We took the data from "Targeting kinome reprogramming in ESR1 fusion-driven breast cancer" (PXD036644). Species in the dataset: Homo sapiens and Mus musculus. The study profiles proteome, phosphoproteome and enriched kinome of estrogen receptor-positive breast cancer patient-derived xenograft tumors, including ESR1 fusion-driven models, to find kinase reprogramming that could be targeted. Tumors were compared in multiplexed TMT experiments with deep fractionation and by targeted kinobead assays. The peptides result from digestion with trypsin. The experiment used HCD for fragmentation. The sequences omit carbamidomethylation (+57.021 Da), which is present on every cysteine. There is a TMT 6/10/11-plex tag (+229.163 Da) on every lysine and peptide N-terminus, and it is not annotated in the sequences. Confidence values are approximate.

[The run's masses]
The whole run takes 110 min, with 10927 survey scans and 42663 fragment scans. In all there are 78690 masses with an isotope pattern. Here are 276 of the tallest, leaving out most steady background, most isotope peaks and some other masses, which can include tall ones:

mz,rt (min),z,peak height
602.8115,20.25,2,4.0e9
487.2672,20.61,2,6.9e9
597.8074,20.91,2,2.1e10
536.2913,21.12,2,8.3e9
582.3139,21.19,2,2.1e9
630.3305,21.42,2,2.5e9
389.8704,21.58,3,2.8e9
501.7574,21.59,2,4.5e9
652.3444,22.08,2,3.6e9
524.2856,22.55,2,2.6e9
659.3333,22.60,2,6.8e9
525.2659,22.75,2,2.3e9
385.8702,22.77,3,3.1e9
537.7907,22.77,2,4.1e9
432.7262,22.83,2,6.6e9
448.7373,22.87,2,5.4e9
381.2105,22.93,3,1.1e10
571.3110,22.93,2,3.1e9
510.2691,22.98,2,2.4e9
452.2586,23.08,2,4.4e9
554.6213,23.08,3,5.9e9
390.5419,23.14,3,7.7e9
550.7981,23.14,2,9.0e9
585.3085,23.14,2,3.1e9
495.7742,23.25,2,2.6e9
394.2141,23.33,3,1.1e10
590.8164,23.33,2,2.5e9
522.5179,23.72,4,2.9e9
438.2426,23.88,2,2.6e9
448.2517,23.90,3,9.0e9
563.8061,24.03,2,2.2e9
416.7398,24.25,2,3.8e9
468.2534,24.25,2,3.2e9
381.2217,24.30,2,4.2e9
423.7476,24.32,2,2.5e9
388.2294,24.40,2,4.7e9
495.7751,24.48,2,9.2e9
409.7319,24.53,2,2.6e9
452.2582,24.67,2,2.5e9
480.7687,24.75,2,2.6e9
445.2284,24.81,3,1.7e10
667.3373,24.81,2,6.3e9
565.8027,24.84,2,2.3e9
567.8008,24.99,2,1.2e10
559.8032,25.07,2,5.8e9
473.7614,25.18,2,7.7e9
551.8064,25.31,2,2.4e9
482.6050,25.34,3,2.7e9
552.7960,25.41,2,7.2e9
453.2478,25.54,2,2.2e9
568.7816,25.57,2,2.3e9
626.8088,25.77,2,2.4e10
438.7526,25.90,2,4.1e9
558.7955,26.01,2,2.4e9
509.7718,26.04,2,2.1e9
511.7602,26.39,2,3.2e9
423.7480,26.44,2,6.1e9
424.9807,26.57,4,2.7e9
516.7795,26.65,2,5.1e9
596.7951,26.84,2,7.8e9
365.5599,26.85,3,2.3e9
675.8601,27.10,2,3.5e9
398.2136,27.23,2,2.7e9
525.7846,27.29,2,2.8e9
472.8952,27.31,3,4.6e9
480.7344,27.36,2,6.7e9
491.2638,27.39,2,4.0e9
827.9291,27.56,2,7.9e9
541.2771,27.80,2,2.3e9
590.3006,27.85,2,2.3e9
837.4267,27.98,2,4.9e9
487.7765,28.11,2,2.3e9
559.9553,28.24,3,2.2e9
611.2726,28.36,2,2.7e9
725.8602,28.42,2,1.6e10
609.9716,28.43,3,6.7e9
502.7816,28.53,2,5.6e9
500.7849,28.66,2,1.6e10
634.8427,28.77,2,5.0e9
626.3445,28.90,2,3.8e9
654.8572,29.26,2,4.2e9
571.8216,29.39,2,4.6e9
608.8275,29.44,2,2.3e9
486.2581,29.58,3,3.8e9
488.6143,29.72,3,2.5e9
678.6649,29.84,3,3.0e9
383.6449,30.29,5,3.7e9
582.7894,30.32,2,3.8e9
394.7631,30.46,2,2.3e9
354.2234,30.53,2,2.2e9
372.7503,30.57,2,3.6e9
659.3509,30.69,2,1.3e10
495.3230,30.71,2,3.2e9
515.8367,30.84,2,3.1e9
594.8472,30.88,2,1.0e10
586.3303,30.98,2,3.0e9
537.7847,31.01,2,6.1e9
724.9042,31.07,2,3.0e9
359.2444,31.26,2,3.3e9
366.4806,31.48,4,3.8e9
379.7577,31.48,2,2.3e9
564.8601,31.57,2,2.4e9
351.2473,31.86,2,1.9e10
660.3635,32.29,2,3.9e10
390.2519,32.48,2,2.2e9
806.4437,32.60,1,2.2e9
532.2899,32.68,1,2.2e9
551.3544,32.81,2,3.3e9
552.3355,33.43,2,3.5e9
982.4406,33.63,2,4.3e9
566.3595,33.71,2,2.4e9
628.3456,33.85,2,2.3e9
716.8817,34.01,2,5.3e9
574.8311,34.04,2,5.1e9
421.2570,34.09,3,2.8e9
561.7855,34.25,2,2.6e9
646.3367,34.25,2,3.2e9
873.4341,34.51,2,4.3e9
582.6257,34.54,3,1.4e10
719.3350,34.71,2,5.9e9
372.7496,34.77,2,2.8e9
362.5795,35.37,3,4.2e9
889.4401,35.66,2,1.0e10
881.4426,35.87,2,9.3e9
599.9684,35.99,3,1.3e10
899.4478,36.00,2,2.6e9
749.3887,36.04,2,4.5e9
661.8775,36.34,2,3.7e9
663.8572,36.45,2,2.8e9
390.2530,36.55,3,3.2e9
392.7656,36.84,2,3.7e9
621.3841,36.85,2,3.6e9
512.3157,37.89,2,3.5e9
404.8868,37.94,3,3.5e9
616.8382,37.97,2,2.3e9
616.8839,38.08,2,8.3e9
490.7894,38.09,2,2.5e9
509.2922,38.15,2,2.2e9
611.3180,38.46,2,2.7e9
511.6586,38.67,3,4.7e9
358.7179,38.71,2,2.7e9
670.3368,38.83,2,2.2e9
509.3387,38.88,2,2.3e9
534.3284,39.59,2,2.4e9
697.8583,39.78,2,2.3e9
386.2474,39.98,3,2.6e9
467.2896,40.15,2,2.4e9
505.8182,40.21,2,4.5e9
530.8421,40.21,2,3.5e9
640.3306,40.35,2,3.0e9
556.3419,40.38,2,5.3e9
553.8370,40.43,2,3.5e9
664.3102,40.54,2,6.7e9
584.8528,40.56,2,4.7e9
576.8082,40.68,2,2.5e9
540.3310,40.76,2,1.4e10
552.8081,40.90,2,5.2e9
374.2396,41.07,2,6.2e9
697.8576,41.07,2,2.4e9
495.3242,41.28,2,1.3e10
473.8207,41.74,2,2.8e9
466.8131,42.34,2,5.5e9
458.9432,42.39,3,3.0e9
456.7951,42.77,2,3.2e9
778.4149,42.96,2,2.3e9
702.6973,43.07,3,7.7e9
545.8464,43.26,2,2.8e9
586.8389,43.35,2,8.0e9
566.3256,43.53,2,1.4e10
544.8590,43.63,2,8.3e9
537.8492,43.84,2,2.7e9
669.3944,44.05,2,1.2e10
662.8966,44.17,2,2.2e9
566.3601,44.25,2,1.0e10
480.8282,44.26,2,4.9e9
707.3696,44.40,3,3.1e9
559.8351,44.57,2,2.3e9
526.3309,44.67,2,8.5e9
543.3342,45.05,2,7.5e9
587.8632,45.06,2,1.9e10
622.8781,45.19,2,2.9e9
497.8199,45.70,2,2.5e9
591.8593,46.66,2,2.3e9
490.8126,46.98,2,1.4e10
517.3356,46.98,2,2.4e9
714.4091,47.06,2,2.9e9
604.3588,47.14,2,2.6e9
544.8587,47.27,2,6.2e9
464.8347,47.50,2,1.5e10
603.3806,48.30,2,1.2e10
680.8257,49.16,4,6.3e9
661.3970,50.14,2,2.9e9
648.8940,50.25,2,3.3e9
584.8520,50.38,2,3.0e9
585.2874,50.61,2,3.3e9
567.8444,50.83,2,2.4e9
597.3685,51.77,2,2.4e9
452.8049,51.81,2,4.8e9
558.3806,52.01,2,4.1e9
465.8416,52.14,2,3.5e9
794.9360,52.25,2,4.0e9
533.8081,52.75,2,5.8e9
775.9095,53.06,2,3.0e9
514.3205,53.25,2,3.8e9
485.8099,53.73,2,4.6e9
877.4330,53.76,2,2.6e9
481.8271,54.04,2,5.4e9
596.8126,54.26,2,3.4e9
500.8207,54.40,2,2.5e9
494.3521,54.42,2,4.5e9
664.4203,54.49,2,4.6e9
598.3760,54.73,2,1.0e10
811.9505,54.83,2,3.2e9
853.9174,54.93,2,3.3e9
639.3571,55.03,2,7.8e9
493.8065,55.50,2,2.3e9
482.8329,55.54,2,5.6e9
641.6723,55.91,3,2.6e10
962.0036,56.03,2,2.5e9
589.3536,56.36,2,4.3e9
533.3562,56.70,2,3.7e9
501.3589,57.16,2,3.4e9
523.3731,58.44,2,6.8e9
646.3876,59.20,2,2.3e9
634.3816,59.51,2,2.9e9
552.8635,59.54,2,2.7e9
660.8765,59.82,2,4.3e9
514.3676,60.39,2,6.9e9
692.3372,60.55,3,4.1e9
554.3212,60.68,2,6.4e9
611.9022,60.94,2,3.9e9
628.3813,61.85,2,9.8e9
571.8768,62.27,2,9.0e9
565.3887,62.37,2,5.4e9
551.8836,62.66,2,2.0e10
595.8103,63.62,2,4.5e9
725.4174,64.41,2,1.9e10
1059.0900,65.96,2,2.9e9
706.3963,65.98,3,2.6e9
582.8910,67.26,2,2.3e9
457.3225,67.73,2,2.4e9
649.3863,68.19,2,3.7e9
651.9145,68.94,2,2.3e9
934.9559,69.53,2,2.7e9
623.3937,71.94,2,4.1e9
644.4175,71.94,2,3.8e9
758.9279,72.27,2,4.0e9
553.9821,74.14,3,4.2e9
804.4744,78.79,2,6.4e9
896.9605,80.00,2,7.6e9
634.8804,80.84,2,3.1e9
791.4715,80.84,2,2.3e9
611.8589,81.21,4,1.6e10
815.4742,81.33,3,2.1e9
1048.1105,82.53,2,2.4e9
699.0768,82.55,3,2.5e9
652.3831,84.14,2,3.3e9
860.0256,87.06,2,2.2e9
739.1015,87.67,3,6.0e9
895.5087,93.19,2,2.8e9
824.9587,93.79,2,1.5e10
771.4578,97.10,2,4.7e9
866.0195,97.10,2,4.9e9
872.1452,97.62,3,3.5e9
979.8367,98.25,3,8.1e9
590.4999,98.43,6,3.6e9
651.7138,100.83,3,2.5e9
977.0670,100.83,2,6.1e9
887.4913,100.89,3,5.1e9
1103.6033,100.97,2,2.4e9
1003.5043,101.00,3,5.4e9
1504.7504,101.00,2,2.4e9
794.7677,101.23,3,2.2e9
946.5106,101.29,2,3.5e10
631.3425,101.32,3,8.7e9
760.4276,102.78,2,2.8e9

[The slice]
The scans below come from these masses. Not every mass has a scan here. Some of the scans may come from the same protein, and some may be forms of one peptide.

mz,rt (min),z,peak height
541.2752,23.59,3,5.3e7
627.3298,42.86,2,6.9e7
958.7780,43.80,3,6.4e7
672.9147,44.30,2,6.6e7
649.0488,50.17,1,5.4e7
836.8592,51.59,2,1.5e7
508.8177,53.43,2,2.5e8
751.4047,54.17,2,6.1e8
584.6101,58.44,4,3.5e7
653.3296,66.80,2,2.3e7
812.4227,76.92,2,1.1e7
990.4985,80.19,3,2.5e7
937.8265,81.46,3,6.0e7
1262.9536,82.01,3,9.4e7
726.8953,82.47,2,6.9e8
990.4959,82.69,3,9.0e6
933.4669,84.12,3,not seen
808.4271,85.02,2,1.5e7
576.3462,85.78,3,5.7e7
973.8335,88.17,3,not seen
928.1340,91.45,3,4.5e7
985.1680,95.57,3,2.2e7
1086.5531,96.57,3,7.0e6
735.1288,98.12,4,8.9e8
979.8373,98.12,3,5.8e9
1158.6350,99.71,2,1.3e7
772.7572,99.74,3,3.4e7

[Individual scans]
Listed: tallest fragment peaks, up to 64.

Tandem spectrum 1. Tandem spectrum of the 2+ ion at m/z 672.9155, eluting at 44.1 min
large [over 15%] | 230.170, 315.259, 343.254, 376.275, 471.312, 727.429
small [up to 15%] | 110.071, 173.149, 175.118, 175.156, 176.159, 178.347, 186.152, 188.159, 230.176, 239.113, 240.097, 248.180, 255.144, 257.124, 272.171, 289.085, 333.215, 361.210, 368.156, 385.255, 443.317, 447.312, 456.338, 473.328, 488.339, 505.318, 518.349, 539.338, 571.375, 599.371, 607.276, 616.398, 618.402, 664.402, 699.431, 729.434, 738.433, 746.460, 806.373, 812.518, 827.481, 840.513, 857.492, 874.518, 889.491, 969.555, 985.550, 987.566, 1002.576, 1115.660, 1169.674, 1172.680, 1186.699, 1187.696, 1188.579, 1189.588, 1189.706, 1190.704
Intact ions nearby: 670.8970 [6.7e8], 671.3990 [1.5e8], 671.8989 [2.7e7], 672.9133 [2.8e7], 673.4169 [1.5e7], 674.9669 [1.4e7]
First choice: LQQQLEK
Match probability: 90%
Fragment annotation: 230.170 is intact tag; 315.259 is a1+; 343.254 is b1+; 376.275 is y1+; 443.317 is a2+; 471.312 is b2+; 505.318 is y2+; 571.375 is a3+; 599.371 is b3+; 618.402 is y3+; 664.402 is precursor-NH3++; 699.431 is a4+; 727.429 is b4+; 729.434 is y4-NH3+; 746.460 is y4+; 812.518 is a5+; 840.513 is b5+; 857.492 is y5-NH3+; 874.518 is y5+; 969.555 is b6+; 985.550 is y6-NH3+; 1002.576 is y6+

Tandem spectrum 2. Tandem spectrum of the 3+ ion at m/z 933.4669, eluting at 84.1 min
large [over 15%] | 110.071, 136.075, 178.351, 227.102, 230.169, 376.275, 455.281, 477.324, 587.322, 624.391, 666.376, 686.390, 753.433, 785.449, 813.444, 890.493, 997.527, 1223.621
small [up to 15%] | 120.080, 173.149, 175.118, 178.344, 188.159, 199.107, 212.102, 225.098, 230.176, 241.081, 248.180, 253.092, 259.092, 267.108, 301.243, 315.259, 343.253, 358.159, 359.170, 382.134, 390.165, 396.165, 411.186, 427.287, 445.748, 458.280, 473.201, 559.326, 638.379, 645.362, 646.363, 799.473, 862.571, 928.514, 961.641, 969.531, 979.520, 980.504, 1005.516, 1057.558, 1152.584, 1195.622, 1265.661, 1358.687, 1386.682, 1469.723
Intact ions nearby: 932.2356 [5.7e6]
First choice: PQPNFPSPEYM(ox)IFDHEFTK
Match probability: 99%
Fragment annotation: 110.071 is H immonium; 120.080 is F immonium; 136.075 is Y immonium; 199.107 is int PE-CO; 212.102 is int PN; 225.098 is int DH-CO; 227.102 is int PE; 230.169 is intact tag; 253.092 is int DH; 267.108 is int HE; 359.170 is int PNF; 376.275 is y1+; 382.134 is int DHE; 390.165 is int PEY; 411.186 is int PSPE; 427.287 is a2+; 445.748 is y5++; 455.281 is b2+; 477.324 is y2+; 624.391 is y3+; 638.379 is a4+; 666.376 is b4+; 753.433 is y4+; 785.449 is a5+; 813.444 is b5+; 890.493 is y5+; 969.531 is a7+; 979.520 is b7-H2O+; 980.504 is b7-NH3+; 997.527 is b7+; 1005.516 is y6+; 1152.584 is y7+; 1195.622 is a9+; 1223.621 is b9+; 1265.661 is y8+; 1358.687 is a10+; 1386.682 is b10+; 1469.723 is b11-CH4SO+

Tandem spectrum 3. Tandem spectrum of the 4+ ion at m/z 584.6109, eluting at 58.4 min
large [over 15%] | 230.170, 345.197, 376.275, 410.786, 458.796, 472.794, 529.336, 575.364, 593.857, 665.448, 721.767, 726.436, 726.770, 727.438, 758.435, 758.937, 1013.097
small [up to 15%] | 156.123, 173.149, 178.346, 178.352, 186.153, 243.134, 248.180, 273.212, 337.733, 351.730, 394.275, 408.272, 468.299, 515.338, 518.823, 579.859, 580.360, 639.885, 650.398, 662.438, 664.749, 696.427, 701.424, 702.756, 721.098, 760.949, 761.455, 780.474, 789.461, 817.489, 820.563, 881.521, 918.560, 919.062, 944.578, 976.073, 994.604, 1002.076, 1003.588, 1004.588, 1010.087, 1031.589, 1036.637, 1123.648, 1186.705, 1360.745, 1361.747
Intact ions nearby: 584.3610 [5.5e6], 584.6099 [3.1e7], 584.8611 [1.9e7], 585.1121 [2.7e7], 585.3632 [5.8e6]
First choice: DKLELEITDSKK
Match probability: 99%
Fragment annotation: 230.170 is intact tag; 243.134 is int LE; 345.197 is b1+; 351.730 is b2++; 376.275 is y1+; 408.272 is b3++; 410.786 is y3++; 468.299 is y4++; 472.794 is b4++; 518.823 is y5++; 529.336 is b5++; 575.364 is y6++; 580.360 is precursor-NH3++++; 593.857 is b6++; 639.885 is y7++; 650.398 is b7++; 696.427 is y8++; 758.435 is b9++; 758.937 is b9++ isotope; 760.949 is y9++; 761.455 is y9++ isotope; 817.489 is y10++; 820.563 is y3+; 918.560 is y4-NH3+; 944.578 is b4+; 1036.637 is y5+; 1186.705 is b6+

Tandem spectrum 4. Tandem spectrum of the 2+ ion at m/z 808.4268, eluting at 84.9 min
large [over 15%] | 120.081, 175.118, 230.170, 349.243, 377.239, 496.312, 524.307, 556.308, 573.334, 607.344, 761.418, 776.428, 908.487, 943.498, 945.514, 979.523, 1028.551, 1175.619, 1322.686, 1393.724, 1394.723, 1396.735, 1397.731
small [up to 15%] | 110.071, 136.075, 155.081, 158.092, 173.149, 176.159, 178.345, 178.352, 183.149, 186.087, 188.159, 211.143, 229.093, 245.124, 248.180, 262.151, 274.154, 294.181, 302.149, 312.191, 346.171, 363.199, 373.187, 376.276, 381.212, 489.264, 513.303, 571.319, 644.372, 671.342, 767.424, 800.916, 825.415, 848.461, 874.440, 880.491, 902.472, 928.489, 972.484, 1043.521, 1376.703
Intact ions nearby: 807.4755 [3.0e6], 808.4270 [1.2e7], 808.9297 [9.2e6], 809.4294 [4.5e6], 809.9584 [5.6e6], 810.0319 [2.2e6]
First choice: FFM(ox)PGFAPLTSR
Match probability: 99%
Fragment annotation: 120.081 is F immonium; 158.092 is y1-NH3+; 175.118 is y1+; 230.170 is intact tag; 245.124 is y2-NH3+; 262.151 is y2+; 294.181 is int PLT-H2O; 302.149 is int PGF; 312.191 is int PLT; 346.171 is y3-NH3+; 349.243 is a1+; 363.199 is y3+; 373.187 is int PGFA; 377.239 is b1+; 496.312 is a2+; 524.307 is b2+; 556.308 is y5-NH3+; 573.334 is y5+; 607.344 is b3-CH4SO+; 644.372 is y6+; 671.342 is b3+; 761.418 is b5-CH4SO+; 776.428 is precursor-CH4SO++; 825.415 is b5+; 848.461 is y8+; 908.487 is b6-CH4SO+; 928.489 is y9-NH3+; 945.514 is y9+; 972.484 is b6+; 979.523 is b7-CH4SO+; 1028.551 is y10-CH4SO+; 1043.521 is b7+; 1175.619 is y11-CH4SO+

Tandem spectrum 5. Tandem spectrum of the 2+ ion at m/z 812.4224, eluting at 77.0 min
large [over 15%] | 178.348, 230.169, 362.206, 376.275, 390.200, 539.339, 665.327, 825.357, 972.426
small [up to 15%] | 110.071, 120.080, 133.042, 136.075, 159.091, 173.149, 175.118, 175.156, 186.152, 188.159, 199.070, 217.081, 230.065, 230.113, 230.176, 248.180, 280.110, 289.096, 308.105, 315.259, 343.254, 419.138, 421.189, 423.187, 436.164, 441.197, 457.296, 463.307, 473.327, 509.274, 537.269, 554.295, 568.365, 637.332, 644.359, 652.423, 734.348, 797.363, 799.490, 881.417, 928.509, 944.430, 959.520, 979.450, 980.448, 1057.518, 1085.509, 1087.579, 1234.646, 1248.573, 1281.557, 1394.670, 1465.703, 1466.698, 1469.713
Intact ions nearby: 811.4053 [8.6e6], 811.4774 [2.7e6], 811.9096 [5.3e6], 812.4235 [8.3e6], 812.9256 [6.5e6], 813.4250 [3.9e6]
First choice: CFQCFLYK
Match probability: 99%
Fragment annotation: 120.080 is F immonium; 133.042 is C(cam) immonium; 136.075 is Y immonium; 230.169 is intact tag; 280.110 is int CF-CO; 289.096 is int QC; 308.105 is int CF; 362.206 is a1+; 376.275 is y1+; 390.200 is b1+; 421.189 is int CFL; 436.164 is int FQC; 509.274 is a2+; 537.269 is b2+; 539.339 is y2+; 637.332 is a3+; 652.423 is y3+; 665.327 is b3+; 797.363 is a4+; 799.490 is y4+; 825.357 is b4+; 944.430 is a5+; 959.520 is y5+; 972.426 is b5+; 1057.518 is a6+; 1085.509 is b6+; 1087.579 is y6+; 1234.646 is y7+; 1248.573 is b7+

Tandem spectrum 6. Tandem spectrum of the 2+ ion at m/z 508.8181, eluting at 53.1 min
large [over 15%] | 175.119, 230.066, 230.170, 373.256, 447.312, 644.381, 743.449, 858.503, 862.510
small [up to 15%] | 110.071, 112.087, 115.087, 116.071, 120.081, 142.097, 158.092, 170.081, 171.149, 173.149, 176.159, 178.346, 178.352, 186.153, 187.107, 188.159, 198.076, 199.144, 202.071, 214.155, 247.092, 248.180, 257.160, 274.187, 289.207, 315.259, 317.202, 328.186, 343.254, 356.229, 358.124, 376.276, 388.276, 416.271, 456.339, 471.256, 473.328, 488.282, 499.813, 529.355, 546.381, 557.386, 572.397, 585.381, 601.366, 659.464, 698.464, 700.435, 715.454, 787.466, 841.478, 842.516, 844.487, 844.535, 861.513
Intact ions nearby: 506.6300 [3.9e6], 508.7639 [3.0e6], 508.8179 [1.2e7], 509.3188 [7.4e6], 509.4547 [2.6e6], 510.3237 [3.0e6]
First choice: SVLDVVR
Match probability: 99%
Fragment annotation: 112.087 is R-NH3 immonium; 158.092 is y1-NH3+; 171.149 is int VV-CO; 175.119 is y1+; 199.144 is int VV; 230.170 is intact tag; 257.160 is y2-NH3+; 274.187 is y2+; 289.207 is a1+; 317.202 is b1+; 328.186 is int VLD; 356.229 is y3-NH3+; 373.256 is y3+; 388.276 is a2+; 416.271 is b2+; 471.256 is y4-NH3+; 488.282 is y4+; 499.813 is precursor-H2O++; 529.355 is b3+; 601.366 is y5+; 644.381 is b4+; 700.435 is y6+; 715.454 is a5+; 743.449 is b5+; 842.516 is b6+

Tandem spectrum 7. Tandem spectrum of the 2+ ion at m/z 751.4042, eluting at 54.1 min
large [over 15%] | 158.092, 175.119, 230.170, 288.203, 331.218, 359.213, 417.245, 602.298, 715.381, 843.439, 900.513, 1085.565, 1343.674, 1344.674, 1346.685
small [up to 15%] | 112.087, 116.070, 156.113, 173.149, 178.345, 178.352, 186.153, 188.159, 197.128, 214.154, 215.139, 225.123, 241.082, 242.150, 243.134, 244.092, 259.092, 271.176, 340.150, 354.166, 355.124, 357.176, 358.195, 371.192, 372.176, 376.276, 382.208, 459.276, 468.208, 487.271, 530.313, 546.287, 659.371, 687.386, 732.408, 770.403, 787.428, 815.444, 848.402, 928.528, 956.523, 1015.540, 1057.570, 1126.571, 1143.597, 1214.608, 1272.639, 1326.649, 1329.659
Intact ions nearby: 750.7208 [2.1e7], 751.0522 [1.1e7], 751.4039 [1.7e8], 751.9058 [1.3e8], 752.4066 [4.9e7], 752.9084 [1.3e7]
First choice: EQDLQLEELR
Match probability: 99%
Fragment annotation: 112.087 is R-NH3 immonium; 158.092 is y1-NH3+; 175.119 is y1+; 214.154 is int LQ-CO; 215.139 is int LE-CO; 225.123 is int LE-H2O; 230.170 is intact tag; 241.082 is int EE-H2O; 242.150 is int LQ; 243.134 is int LE; 244.092 is int QD; 259.092 is int EE; 271.176 is y2-NH3+; 288.203 is y2+; 331.218 is a1+; 354.166 is int LEE-H2O; 357.176 is int QDL; 359.213 is b1+; 371.192 is int QLE; 372.176 is int LEE; 417.245 is y3+; 459.276 is a2+; 487.271 is b2+; 546.287 is y4+; 602.298 is b3+; 659.371 is y5+; 687.386 is a4+; 715.381 is b4+; 770.403 is y6-NH3+; 787.428 is y6+; 815.444 is a5+; 843.439 is b5+; 900.513 is y7+; 928.528 is a6+; 956.523 is b6+; 1015.540 is y8+; 1057.570 is a7+; 1085.565 is b7+; 1126.571 is y9-NH3+; 1143.597 is y9+; 1214.608 is b8+

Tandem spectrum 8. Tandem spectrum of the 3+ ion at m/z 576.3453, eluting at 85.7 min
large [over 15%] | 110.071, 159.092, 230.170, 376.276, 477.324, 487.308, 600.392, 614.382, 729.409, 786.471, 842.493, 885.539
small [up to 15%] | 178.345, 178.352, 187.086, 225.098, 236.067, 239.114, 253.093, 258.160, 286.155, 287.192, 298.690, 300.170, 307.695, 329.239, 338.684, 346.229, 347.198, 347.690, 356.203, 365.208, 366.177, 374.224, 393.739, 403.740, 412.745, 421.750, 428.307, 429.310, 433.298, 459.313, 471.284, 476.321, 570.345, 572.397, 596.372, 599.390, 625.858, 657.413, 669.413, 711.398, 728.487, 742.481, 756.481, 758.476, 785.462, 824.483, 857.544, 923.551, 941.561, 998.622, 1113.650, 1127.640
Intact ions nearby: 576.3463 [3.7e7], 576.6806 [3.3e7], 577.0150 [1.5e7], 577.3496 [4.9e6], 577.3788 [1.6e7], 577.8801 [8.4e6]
First choice: GSLLWVLDHTK
Match probability: 99%
Fragment annotation: 110.071 is H immonium; 159.092 is W immonium; 225.098 is int DH-CO; 230.170 is intact tag; 239.114 is int HT; 253.093 is int DH; 258.160 is int WV-CO; 286.155 is int WV; 287.192 is b1+; 298.690 is y3-H2O++; 300.170 is int LW; 307.695 is y3++; 346.229 is a2+; 356.203 is y4-H2O++; 365.208 is y4++; 366.177 is int LDH; 374.224 is b2+; 376.276 is y1+; 412.745 is y5-H2O++; 421.750 is y5++; 459.313 is a3+; 471.284 is y6++; 477.324 is y2+; 487.308 is b3+; 570.345 is precursor-H2O+++; 572.397 is a4+; 596.372 is y3-H2O+; 600.392 is b4+; 614.382 is y3+; 625.858 is b9++; 711.398 is y4-H2O+; 729.409 is y4+; 758.476 is a5+; 786.471 is b5+; 824.483 is y5-H2O+; 842.493 is y5+; 857.544 is a6+; 885.539 is b6+; 923.551 is y6-H2O+; 941.561 is y6+; 998.622 is b7+; 1113.650 is b8+; 1127.640 is y7+

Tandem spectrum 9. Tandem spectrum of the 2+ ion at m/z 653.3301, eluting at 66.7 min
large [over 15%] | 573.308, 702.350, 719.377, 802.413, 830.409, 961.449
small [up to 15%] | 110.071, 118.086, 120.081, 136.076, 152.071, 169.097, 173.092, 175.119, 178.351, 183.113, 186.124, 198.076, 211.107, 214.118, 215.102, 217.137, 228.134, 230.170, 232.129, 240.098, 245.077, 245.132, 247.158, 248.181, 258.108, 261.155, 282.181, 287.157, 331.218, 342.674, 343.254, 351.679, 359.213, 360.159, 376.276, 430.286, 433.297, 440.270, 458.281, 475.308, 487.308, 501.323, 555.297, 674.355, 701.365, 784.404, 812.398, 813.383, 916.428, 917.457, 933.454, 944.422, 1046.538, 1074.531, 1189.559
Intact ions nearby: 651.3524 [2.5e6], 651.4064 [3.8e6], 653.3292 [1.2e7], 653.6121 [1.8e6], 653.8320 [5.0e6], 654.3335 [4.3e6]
First choice: EVDEQMLNV
Match probability: 99%
Fragment annotation: 118.086 is y1+; 214.118 is y2-H2O+; 215.102 is y2-NH3+; 217.137 is int ML-CO; 228.134 is int LN; 230.170 is intact tag; 232.129 is y2+; 240.098 is int EQ-H2O; 245.077 is int DE; 245.132 is int ML; 258.108 is int EQ; 331.218 is a1+; 359.213 is b1+; 430.286 is a2+; 440.270 is b2-H2O+; 458.281 is b2+; 555.297 is b3-H2O+; 573.308 is b3+; 674.355 is a4+; 702.350 is b4+; 802.413 is a5+; 812.398 is b5-H2O+; 813.383 is b5-NH3+; 830.409 is b5+; 933.454 is a6+; 944.422 is b6-NH3+; 961.449 is b6+; 1046.538 is a7+; 1074.531 is b7+

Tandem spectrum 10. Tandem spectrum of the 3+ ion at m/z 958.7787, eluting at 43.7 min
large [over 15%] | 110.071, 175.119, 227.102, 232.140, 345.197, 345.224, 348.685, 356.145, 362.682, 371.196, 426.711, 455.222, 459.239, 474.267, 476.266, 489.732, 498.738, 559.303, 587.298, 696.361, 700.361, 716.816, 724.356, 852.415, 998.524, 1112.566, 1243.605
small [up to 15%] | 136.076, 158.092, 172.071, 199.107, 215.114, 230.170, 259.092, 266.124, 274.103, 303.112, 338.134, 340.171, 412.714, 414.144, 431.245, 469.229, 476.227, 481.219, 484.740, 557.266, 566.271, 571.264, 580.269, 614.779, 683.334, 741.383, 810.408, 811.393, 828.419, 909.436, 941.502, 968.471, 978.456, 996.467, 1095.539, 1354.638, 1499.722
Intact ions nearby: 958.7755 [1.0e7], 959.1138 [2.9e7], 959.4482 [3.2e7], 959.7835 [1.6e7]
First choice: DNQHQGSYSEGAQMNGIQPEEIGR
Match probability: 99%
Fragment annotation: 110.071 is H immonium; 136.076 is Y immonium; 158.092 is y1-NH3+; 172.071 is int NG; 175.119 is y1+; 199.107 is int PE-CO; 215.114 is y2-NH3+; 227.102 is int PE; 230.170 is intact tag; 232.140 is y2+; 259.092 is int EE; 266.124 is int QH; 274.103 is int SEG; 303.112 is int MNG; 338.134 is int SYS; 345.197 is b1+; 345.224 is y3+; 356.145 is int PEE; 362.682 is b4++; 426.711 is b5++; 431.245 is a2+; 455.222 is b6++; 459.239 is b2+; 469.229 is int PEEI; 474.267 is y4+; 489.732 is b7-H2O++; 498.738 is b7++; 559.303 is a3+; 571.264 is b8-H2O++; 580.269 is b8++; 587.298 is b3+; 614.779 is b9-H2O++; 683.334 is y6-NH3+; 696.361 is a4+; 700.361 is y6+; 716.816 is b11++; 724.356 is b4+; 810.408 is y7-H2O+; 811.393 is y7-NH3+; 828.419 is y7+; 852.415 is b5+; 909.436 is b6+; 941.502 is y8+; 968.471 is a7+; 978.456 is b7-H2O+; 996.467 is b7+; 998.524 is y9+; 1095.539 is y10-NH3+; 1112.566 is y10+; 1243.605 is y11+; 1354.638 is y12-NH3+; 1499.722 is y14+

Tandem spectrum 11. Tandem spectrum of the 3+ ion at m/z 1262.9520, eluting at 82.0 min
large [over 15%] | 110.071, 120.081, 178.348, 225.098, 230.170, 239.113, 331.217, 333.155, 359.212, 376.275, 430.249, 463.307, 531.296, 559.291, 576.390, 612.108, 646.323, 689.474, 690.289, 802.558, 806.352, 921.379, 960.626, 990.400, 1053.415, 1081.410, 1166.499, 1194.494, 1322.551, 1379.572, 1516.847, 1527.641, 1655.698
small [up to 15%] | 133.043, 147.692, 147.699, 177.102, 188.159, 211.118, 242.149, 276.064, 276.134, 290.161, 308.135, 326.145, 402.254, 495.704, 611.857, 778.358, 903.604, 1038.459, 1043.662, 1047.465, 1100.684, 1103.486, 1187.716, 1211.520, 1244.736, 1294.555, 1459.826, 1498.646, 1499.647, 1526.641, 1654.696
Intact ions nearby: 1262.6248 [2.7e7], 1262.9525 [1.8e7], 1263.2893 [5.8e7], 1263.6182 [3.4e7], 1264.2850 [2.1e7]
First choice: EAESCDCLQGFQLTHSLGGGTGSGM(ox)GTLLISK selected as M+1
Match probability: 65%
Competing matches: EAESCDCLQGFQ(deam)LTHSLGGGTGSGM(ox)GTLLISK - 10%; EAESCDCLQGFQ(deam)LTHSLGGGTGSGM(ox)GTLLLSK - 10%; something else - 15%
Fragment annotation (best match): 110.071 is H immonium; 120.081 is F immonium; 133.043 is C(cam) immonium; 211.118 is int TH-CO; 225.098 is int HS; 230.170 is intact tag; 239.113 is int TH; 242.149 is int LQ; 276.064 is int CD; 276.134 is int FQ; 308.135 is int THS-H2O; 326.145 is int THS; 331.217 is a1+; 333.155 is int QGF; 359.212 is b1+; 376.275 is y1+; 402.254 is a2+; 430.249 is b2+; 463.307 is y2+; 531.296 is a3+; 559.291 is b3+; 576.390 is y3+; 646.323 is b4+; 689.474 is y4+; 778.358 is a5+; 802.558 is y5+; 806.352 is b5+; 903.604 is y6+; 921.379 is b6+; 960.626 is y7+; 1038.459 is b16-NH3++; 1043.662 is y8-CH4SO+; 1053.415 is a7+; 1081.410 is b7+; 1100.684 is y9-CH4SO+; 1166.499 is a8+; 1187.716 is y10-CH4SO+; 1194.494 is b8+; 1244.736 is y11-CH4SO+; 1294.555 is a9+; 1322.551 is b9+; 1379.572 is b10+; 1459.826 is y14-CH4SO+; 1498.646 is a11+; 1499.647 is a11+ isotope; 1516.847 is y15-CH4SO+; 1526.641 is b11+; 1527.641 is b11+ isotope; 1654.696 is b12+; 1655.698 is b12+ isotope

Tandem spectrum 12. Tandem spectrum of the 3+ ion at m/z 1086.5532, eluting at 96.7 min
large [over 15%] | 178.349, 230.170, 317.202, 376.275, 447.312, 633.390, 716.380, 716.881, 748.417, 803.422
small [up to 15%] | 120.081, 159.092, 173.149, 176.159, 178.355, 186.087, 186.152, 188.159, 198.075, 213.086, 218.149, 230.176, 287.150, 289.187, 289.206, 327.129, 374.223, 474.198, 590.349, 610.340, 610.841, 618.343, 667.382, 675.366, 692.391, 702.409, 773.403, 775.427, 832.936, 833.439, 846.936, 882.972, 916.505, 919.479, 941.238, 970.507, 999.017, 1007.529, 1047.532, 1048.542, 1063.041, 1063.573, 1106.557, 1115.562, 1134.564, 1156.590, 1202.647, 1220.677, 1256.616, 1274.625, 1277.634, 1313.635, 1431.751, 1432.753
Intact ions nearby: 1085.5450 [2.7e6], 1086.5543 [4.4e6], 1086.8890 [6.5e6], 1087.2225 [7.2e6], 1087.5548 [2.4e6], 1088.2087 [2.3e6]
First choice: SGPFGQIFRPDNFVFGQSGAGNN(deam)WAK
Match probability: 99%
Fragment annotation: 120.081 is F immonium; 159.092 is W immonium; 186.087 is int GQ; 213.086 is int PD; 230.170 is intact tag; 289.206 is a1+; 317.202 is b1+; 327.129 is int PDN; 374.223 is b2+; 376.275 is y1+; 447.312 is y2+; 474.198 is int PDNF; 590.349 is a4+; 610.340 is b9++; 610.841 is b9++ isotope; 618.343 is b4+; 633.390 is y3+; 675.366 is b5+; 716.380 is b11++; 716.881 is b11++ isotope; 748.417 is y4+; 773.403 is b12++; 775.427 is a6+; 803.422 is b6+; 846.936 is b13++; 916.505 is b7+; 919.479 is y6+; 1047.532 is y8+; 1048.542 is y8+ isotope; 1063.573 is b8+; 1134.564 is y9+; 1202.647 is b9-NH3+; 1431.751 is b11+; 1432.753 is b11+ isotope

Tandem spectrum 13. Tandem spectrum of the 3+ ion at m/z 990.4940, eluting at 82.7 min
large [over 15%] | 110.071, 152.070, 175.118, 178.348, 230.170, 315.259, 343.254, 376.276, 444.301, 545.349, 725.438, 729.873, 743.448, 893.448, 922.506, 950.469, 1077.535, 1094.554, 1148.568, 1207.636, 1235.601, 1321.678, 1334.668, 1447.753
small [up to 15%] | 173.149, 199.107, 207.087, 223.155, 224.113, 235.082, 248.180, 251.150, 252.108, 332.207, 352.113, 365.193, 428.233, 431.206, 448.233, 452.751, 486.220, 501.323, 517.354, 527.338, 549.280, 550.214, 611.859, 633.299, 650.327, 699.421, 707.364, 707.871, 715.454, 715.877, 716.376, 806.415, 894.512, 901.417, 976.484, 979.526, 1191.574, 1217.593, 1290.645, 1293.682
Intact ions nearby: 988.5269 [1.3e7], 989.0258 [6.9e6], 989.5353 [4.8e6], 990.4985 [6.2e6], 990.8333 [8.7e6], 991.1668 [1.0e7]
First choice: no reliable match

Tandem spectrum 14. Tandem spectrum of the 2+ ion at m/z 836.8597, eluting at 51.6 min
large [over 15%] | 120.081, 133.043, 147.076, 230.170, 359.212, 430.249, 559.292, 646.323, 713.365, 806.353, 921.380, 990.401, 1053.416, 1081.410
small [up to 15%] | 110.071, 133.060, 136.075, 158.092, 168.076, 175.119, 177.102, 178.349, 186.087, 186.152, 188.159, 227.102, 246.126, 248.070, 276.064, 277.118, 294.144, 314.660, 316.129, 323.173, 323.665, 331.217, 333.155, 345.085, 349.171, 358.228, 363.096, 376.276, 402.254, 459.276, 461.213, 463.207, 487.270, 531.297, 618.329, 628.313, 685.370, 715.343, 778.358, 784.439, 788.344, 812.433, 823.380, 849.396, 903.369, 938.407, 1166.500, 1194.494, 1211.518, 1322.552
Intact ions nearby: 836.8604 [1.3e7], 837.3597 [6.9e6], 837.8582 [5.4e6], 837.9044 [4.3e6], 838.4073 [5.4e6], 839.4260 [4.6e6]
First choice: EAESCDCLQGFQ
Match probability: 99%
Fragment annotation: 120.081 is F immonium; 133.043 is C(cam) immonium; 147.076 is y1+; 158.092 is int QG-CO; 186.087 is int QG; 230.170 is intact tag; 248.070 is int SC; 276.064 is int CD; 277.118 is y2-NH3+; 294.144 is y2+; 331.217 is a1+; 333.155 is y3-H2O+; 345.085 is int SCD-H2O; 359.212 is b1+; 363.096 is int SCD; 402.254 is a2+; 430.249 is b2+; 461.213 is y4-H2O+; 531.297 is a3+; 559.292 is b3+; 618.329 is a4+; 628.313 is b4-H2O+; 646.323 is b4+; 778.358 is a5+; 788.344 is b5-H2O+; 806.353 is b5+; 903.369 is b6-H2O+; 921.380 is b6+; 1053.416 is a7+; 1081.410 is b7+; 1166.500 is a8+; 1194.494 is b8+; 1322.552 is b9+

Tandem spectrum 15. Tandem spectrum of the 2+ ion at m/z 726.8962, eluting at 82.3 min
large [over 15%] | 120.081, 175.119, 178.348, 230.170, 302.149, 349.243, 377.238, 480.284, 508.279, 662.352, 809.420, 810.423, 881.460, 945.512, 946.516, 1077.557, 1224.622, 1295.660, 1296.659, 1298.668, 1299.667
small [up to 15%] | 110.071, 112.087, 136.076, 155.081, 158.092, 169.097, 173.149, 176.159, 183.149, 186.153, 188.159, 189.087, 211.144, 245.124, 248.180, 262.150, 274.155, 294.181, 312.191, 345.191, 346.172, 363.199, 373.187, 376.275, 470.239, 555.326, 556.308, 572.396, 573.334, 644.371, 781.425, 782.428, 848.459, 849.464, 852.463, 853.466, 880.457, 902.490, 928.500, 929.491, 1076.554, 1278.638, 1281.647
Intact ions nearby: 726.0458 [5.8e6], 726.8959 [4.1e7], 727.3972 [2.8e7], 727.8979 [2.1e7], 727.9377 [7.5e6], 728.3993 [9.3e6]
Against scan 4, this peptide measures about 163.06 Da lighter. Shared peaks include that scan's b1+, y1+, y2+, y3+, y5+, y6+, y8+ and y9+. Shifted by that mass: that scan's b3+ to 508.279 (b2+ here), b5+ to 662.352 (b4+ here), b6+ to 809.420 (b5+ here), b7+ to 880.457 (b6+ here).
First choice: FMPGFAPLTSR
Match probability: 99%
Fragment annotation: 112.087 is R-NH3 immonium; 120.081 is F immonium; 158.092 is y1-NH3+; 175.119 is y1+; 230.170 is intact tag; 245.124 is y2-NH3+; 262.150 is y2+; 294.181 is int PLT-H2O; 302.149 is int PGF; 312.191 is int PLT; 345.191 is y3-H2O+; 346.172 is y3-NH3+; 349.243 is a1+; 363.199 is y3+; 373.187 is int PGFA; 377.238 is b1+; 470.239 is int PGFAP; 480.284 is a2+; 508.279 is b2+; 555.326 is y5-H2O+; 556.308 is y5-NH3+; 573.334 is y5+; 644.371 is y6+; 662.352 is b4+; 781.425 is a5+; 809.420 is b5+; 848.459 is y8+; 852.463 is a6+; 880.457 is b6+; 945.512 is y9+; 1076.554 is y10+

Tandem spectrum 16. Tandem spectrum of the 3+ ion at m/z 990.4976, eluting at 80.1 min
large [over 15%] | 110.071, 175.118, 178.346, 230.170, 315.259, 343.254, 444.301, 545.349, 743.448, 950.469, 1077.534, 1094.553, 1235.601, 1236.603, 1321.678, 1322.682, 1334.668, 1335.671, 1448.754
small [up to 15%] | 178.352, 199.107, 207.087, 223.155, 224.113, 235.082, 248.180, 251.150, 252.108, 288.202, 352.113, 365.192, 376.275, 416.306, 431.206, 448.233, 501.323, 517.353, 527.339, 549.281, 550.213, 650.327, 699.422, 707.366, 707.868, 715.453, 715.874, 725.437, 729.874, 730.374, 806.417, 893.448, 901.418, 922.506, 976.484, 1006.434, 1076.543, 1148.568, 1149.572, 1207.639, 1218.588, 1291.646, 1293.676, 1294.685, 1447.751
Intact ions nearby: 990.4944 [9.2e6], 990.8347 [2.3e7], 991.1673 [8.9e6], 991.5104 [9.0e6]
First choice: no confident match

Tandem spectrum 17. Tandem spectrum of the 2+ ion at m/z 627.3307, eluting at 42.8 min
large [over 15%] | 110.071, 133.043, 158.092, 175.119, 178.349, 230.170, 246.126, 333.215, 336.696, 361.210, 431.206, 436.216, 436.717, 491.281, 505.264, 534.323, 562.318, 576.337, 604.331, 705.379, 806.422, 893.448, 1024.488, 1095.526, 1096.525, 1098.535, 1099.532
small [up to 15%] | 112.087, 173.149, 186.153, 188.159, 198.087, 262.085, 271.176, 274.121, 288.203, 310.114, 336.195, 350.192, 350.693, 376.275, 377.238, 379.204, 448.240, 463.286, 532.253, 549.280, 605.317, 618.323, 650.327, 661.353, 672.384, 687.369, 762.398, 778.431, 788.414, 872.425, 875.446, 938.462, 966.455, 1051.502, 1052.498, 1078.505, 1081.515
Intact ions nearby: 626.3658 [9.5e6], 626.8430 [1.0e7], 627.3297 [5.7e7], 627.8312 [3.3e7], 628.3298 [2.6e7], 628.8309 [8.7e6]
First choice: MSGVTTCLR
Match probability: 99%
Fragment annotation: 112.087 is R-NH3 immonium; 133.043 is C(cam) immonium; 158.092 is y1-NH3+; 175.119 is y1+; 230.170 is intact tag; 271.176 is y2-NH3+; 288.203 is y2+; 333.215 is a1+; 361.210 is b1+; 431.206 is y3-NH3+; 448.240 is b2+; 505.264 is b3+; 532.253 is y4-NH3+; 549.280 is y4+; 576.337 is a4+; 604.331 is b4+; 618.323 is precursor-H2O++; 650.327 is y5+; 687.369 is b5-H2O+; 705.379 is b5+; 778.431 is a6+; 788.414 is b6-H2O+; 806.422 is b6+; 875.446 is y8-H2O+; 893.448 is y8+; 938.462 is a7+; 966.455 is b7+

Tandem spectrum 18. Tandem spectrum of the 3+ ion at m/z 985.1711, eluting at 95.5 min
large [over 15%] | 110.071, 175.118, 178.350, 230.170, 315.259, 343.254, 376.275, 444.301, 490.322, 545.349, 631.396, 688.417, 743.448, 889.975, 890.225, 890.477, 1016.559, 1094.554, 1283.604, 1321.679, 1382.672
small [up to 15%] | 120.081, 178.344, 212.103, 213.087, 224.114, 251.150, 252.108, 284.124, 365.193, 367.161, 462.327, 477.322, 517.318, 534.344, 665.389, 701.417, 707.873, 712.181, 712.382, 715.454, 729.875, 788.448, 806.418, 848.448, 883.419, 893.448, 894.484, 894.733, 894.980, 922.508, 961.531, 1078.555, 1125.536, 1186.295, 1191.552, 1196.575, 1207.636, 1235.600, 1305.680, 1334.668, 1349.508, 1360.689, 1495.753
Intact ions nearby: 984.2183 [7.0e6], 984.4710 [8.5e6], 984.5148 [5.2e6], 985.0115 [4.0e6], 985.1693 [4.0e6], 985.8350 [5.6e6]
First choice: LTTP(ox)TYGDLNHLVSATMSGVTTCLR
Match probability: 30%
Competing matches: something else - 70%
Fragment annotation: 110.071 is H immonium; 175.118 is y1+; 230.170 is intact tag; 315.259 is a1+; 343.254 is b1+; 365.193 is int LNH; 444.301 is b2+; 545.349 is b3+; 729.875 is b11++; 806.418 is y7+; 893.448 is y8+; 922.508 is b6+; 1094.554 is b8+; 1125.536 is y10+; 1196.575 is y11+; 1207.636 is b9+; 1283.604 is y12+; 1321.679 is b10+; 1382.672 is y13+; 1495.753 is y14+

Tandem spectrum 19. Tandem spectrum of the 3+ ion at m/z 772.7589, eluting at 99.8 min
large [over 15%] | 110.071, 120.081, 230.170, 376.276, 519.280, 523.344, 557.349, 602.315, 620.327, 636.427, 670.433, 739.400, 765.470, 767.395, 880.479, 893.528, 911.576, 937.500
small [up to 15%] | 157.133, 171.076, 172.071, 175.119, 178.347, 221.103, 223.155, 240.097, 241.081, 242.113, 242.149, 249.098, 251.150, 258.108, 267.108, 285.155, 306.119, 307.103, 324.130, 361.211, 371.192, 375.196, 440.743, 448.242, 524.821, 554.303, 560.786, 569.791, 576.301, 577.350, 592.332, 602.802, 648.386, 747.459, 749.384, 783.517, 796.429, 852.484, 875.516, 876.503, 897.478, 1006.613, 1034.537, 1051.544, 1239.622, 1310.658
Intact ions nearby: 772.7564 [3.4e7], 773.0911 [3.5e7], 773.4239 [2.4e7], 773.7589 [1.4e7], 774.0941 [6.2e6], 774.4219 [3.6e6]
First choice: MSATFIGNSTAIQELFK
Match probability: 95%
Fragment annotation: 120.081 is F immonium; 172.071 is int GN; 230.170 is intact tag; 240.097 is int QE-H2O; 242.149 is int IQ; 258.108 is int QE; 285.155 is int IGN; 361.211 is b1+; 371.192 is int IQE; 376.276 is y1+; 448.242 is b2+; 519.280 is b3+; 523.344 is y2+; 592.332 is a4+; 602.315 is b4-H2O+; 620.327 is b4+; 636.427 is y3+; 739.400 is a5+; 747.459 is y4-H2O+; 749.384 is b5-H2O+; 765.470 is y4+; 767.395 is b5+; 852.484 is a6+; 875.516 is y5-H2O+; 876.503 is y5-NH3+; 880.479 is b6+; 893.528 is y5+; 937.500 is b7+; 1006.613 is y6+; 1051.544 is b8+; 1239.622 is b10+; 1310.658 is b11+

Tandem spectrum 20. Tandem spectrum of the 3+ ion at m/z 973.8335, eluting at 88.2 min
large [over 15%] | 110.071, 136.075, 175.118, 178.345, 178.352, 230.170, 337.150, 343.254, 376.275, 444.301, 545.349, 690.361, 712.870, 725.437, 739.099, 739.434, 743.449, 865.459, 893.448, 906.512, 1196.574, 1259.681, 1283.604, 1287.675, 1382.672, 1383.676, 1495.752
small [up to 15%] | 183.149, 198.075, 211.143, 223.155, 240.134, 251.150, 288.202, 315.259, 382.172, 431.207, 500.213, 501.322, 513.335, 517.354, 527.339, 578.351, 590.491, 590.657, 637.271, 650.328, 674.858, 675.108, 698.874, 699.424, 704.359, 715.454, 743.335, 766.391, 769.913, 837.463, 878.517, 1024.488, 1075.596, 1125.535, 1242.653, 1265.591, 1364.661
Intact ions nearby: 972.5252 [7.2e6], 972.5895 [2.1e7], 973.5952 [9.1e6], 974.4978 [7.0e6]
Against scan 17, this peptide measures about 1665.83 Da heavier. Recurring here: that scan's y1+, y2+, y5+ and y8+.
First choice: LTTPTYGD(-h2o)LNHLVSATMSGVTTCLR
Match probability: 85%
Competing matches: something else - 15%
Fragment annotation: 110.071 is H immonium; 136.075 is Y immonium; 175.118 is y1+; 223.155 is int HL-CO; 230.170 is intact tag; 251.150 is int HL; 288.202 is y2+; 315.259 is a1+; 343.254 is b1+; 382.172 is int GD(-h2o)LN; 431.207 is y3-NH3+; 444.301 is b2+; 517.354 is a3+; 527.339 is b3-H2O+; 545.349 is b3+; 650.328 is y5+; 704.359 is b11-NH3++; 712.870 is b11++; 715.454 is a5+; 725.437 is b5-H2O+; 743.449 is b5+; 878.517 is a6+; 893.448 is y8+; 906.512 is b6+; 1024.488 is y9+; 1125.535 is y10+; 1196.574 is y11+; 1259.681 is a10+; 1265.591 is y12-H2O+; 1283.604 is y12+; 1287.675 is b10+; 1364.661 is y13-H2O+; 1382.672 is y13+; 1383.676 is y13+ isotope; 1495.752 is y14+

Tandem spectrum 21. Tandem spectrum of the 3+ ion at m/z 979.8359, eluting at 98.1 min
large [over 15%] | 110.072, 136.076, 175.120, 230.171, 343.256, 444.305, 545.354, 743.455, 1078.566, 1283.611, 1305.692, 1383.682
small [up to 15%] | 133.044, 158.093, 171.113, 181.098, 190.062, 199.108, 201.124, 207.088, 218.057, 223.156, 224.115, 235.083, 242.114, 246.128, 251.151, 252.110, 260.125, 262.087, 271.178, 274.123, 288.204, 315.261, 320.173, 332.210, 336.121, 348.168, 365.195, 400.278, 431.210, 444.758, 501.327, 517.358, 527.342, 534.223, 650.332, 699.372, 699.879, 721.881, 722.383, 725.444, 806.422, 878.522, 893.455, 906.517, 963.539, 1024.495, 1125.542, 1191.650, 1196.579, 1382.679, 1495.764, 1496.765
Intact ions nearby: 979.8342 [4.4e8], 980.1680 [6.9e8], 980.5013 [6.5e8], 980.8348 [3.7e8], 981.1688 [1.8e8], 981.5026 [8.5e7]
Compared with scan 20, the neutral mass is about 18.01 Da heavier. Shared peaks include that scan's y5+, y8+, y9+, y10+, y11+, y12+, y13+ and y14+. Moved by the same mass, divided by the ion's charge: that scan's b10+ to 1305.692, b11++ to 721.881.
First choice: LTTPTYGDLNHLVSATMSGVTTCLR
Match probability: 99%
Fragment annotation: 110.072 is H immonium; 133.044 is C(cam) immonium; 136.076 is Y immonium; 158.093 is y1-NH3+; 171.113 is int TP-CO; 175.120 is y1+; 181.098 is int TP-H2O; 199.108 is int TP; 201.124 is int VT; 223.156 is int HL-CO; 224.115 is int NH-CO; 230.171 is intact tag; 242.114 is int SAT-H2O; 246.128 is int CL-CO; 251.151 is int HL; 252.110 is int NH; 260.125 is int SAT; 262.087 is int TC; 271.178 is y2-NH3+; 274.123 is int CL; 288.204 is y2+; 315.261 is a1+; 336.121 is int YGD; 343.256 is b1+; 365.195 is int LNH; 431.210 is y3-NH3+; 444.305 is b2+; 517.358 is a3+; 527.342 is b3-H2O+; 534.223 is int PTYGD; 545.354 is b3+; 650.332 is y5+; 721.881 is b11++; 722.383 is b11++ isotope; 725.444 is b5-H2O+; 743.455 is b5+; 806.422 is y7+; 878.522 is a6+; 893.455 is y8+; 906.517 is b6+; 963.539 is b7+; 1024.495 is y9+; 1078.566 is b8+; 1125.542 is y10+; 1191.650 is b9+; 1196.579 is y11+; 1283.611 is y12+; 1305.692 is b10+; 1382.679 is y13+; 1383.682 is y13+ isotope; 1495.764 is y14+; 1496.765 is y14+ isotope

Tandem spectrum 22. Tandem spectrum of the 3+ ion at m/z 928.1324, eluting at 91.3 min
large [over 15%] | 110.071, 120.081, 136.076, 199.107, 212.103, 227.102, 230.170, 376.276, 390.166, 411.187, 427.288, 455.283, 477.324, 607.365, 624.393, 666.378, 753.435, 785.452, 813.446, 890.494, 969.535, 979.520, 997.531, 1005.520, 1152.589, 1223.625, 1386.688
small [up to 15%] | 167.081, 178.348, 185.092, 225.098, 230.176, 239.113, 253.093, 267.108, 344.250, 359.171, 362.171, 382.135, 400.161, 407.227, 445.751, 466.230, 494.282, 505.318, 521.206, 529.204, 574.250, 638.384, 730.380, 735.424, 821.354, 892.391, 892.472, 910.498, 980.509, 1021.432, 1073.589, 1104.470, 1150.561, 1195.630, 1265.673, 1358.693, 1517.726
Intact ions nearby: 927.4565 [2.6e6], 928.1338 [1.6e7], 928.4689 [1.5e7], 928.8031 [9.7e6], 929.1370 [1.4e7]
Compared with scan 2, this peptide measures about 16.00 Da lighter. Recurring here: that scan's y2+, y3+, y4+, y5+, y5++, y6+, y7+ and y8+.
First choice: PQPNFPSPEYMIFDHEFTK
Match probability: 99%
Fragment annotation: 110.071 is H immonium; 120.081 is F immonium; 136.076 is Y immonium; 167.081 is int PS-H2O; 185.092 is int PS; 199.107 is int PE-CO; 212.103 is int PN; 225.098 is int DH-CO; 227.102 is int PE; 230.170 is intact tag; 239.113 is int HE-CO; 253.093 is int DH; 267.108 is int HE; 359.171 is int PNF; 376.276 is y1+; 382.135 is int DHE; 390.166 is int PEY; 400.161 is int FDH; 411.187 is int PSPE; 427.288 is a2+; 445.751 is y5++; 455.283 is b2+; 477.324 is y2+; 521.206 is int PEYM; 529.204 is int FDHE; 574.250 is int PSPEY; 607.365 is y3-NH3+; 624.393 is y3+; 638.384 is a4+; 666.378 is b4+; 735.424 is y4-H2O+; 753.435 is y4+; 785.452 is a5+; 813.446 is b5+; 890.494 is y5+; 910.498 is b6+; 969.535 is a7+; 979.520 is b7-H2O+; 980.509 is b7-NH3+; 997.531 is b7+; 1005.520 is y6+; 1152.589 is y7+; 1195.630 is a9+; 1223.625 is b9+; 1265.673 is y8+; 1358.693 is a10+; 1386.688 is b10+; 1517.726 is b11+

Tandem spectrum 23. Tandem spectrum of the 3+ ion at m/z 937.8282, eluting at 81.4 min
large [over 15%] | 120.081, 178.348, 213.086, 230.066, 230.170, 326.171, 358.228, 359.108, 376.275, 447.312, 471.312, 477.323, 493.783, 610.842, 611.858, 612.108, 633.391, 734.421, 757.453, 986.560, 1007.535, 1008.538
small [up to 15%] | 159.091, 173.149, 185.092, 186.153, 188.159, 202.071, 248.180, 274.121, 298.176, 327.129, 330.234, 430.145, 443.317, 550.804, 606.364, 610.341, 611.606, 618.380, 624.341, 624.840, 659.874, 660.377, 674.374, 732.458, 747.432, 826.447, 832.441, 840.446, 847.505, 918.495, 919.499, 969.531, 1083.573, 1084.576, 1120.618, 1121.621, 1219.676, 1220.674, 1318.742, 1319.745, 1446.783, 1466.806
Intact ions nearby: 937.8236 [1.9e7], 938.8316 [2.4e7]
Compared with scan 12, this peptide measures about 446.17 Da lighter. The peaks in common include that scan's y1+, y2+ and y3+.
First choice: QIFRPDNFVFGQSGAGNNWAK
Match probability: 99%
Fragment annotation: 120.081 is F immonium; 159.091 is W immonium; 230.170 is intact tag; 327.129 is int PDN; 330.234 is a1+; 358.228 is b1+; 376.275 is y1+; 443.317 is a2+; 447.312 is y2+; 471.312 is b2+; 493.783 is b6++; 550.804 is b7++; 618.380 is b3+; 624.341 is b8++; 633.391 is y3+; 747.432 is y4+; 757.453 is b4-NH3+; 918.495 is y6+; 919.499 is y6+ isotope; 969.531 is b6-NH3+; 986.560 is b6+; 1083.573 is b7-NH3+; 1084.576 is b7-NH3+ isotope

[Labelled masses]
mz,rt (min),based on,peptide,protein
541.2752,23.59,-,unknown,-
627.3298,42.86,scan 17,MSGVTTCLR,TUBB4B (or a close relative)
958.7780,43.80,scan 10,DNQHQGSYSEGAQMNGIQPEEIGR,USO1
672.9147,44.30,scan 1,LQQQLEK,-
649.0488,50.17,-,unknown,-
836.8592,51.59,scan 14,EAESCDCLQGFQ,TUBB4B (or a close relative)
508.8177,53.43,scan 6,SVLDVVR,TUBB4B (or a close relative)
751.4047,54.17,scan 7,EQDLQLEELR,USO1
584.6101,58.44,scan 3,DKLELEITDSKK,USO1
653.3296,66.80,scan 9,EVDEQMLNV,TUBB4B (or a close relative)
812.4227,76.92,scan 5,CFQCFLYK,USO1
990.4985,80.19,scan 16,unknown,-
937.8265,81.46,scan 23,QIFRPDNFVFGQSGAGNNWAK,TUBB4B (or a close relative)
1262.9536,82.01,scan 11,EAESCDCLQGFQLTHSLGGGTGSGM(ox)GTLLISK selected as M+1 (I or L uncertain),TUBB4B (or a close relative)
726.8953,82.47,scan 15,FMPGFAPLTSR,TUBB4B (or a close relative)
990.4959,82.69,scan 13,unknown,-
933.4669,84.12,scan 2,PQPNFPSPEYM(ox)IFDHEFTK,USO1
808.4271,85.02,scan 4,FFM(ox)PGFAPLTSR,TUBB4B (or a close relative)
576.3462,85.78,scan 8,GSLLWVLDHTK,MSH3
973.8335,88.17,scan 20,LTTPTYGD(-h2o)LNHLVSATMSGVTTCLR,TUBB4B (or a close relative)
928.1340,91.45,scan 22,PQPNFPSPEYMIFDHEFTK,USO1
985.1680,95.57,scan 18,LTTP(ox)TYGDLNHLVSATMSGVTTCLR (only a guess),"TUBB4B (or a close relative), if the peptide is right"
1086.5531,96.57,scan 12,SGPFGQIFRPDNFVFGQSGAGNN(deam)WAK,TUBB4B (or a close relative)
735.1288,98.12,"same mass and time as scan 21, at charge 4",LTTPTYGDLNHLVSATMSGVTTCLR,TUBB4B (or a close relative)
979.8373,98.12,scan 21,LTTPTYGDLNHLVSATMSGVTTCLR,TUBB4B (or a close relative)
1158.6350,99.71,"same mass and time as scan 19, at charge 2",MSATFIGNSTAIQELFK,TUBB4B (or a close relative)
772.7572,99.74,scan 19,MSATFIGNSTAIQELFK,TUBB4B (or a close relative)

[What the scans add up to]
- Scans 2, 3, 5, 7, 10 and 22: 5 peptides of General vesicular transport factor p115 (USO1, O60763). These scans cover residues 388-395, 597-615, 661-670, 711-734 and 893-904 of its 962 residues.
- Scans 4, 6, 9, 11, 12, 14, 15, 17, 19, 20, 21 and 23: 11 peptides of Tubulin beta-4B chain (TUBB4B, P68371). These scans cover residues 78-103, 115-121, 123-154, 217-241, 265-276, 325-333 and 363-379 of its 445 residues. Each could also come from a close relative. Scan 18 may belong here too.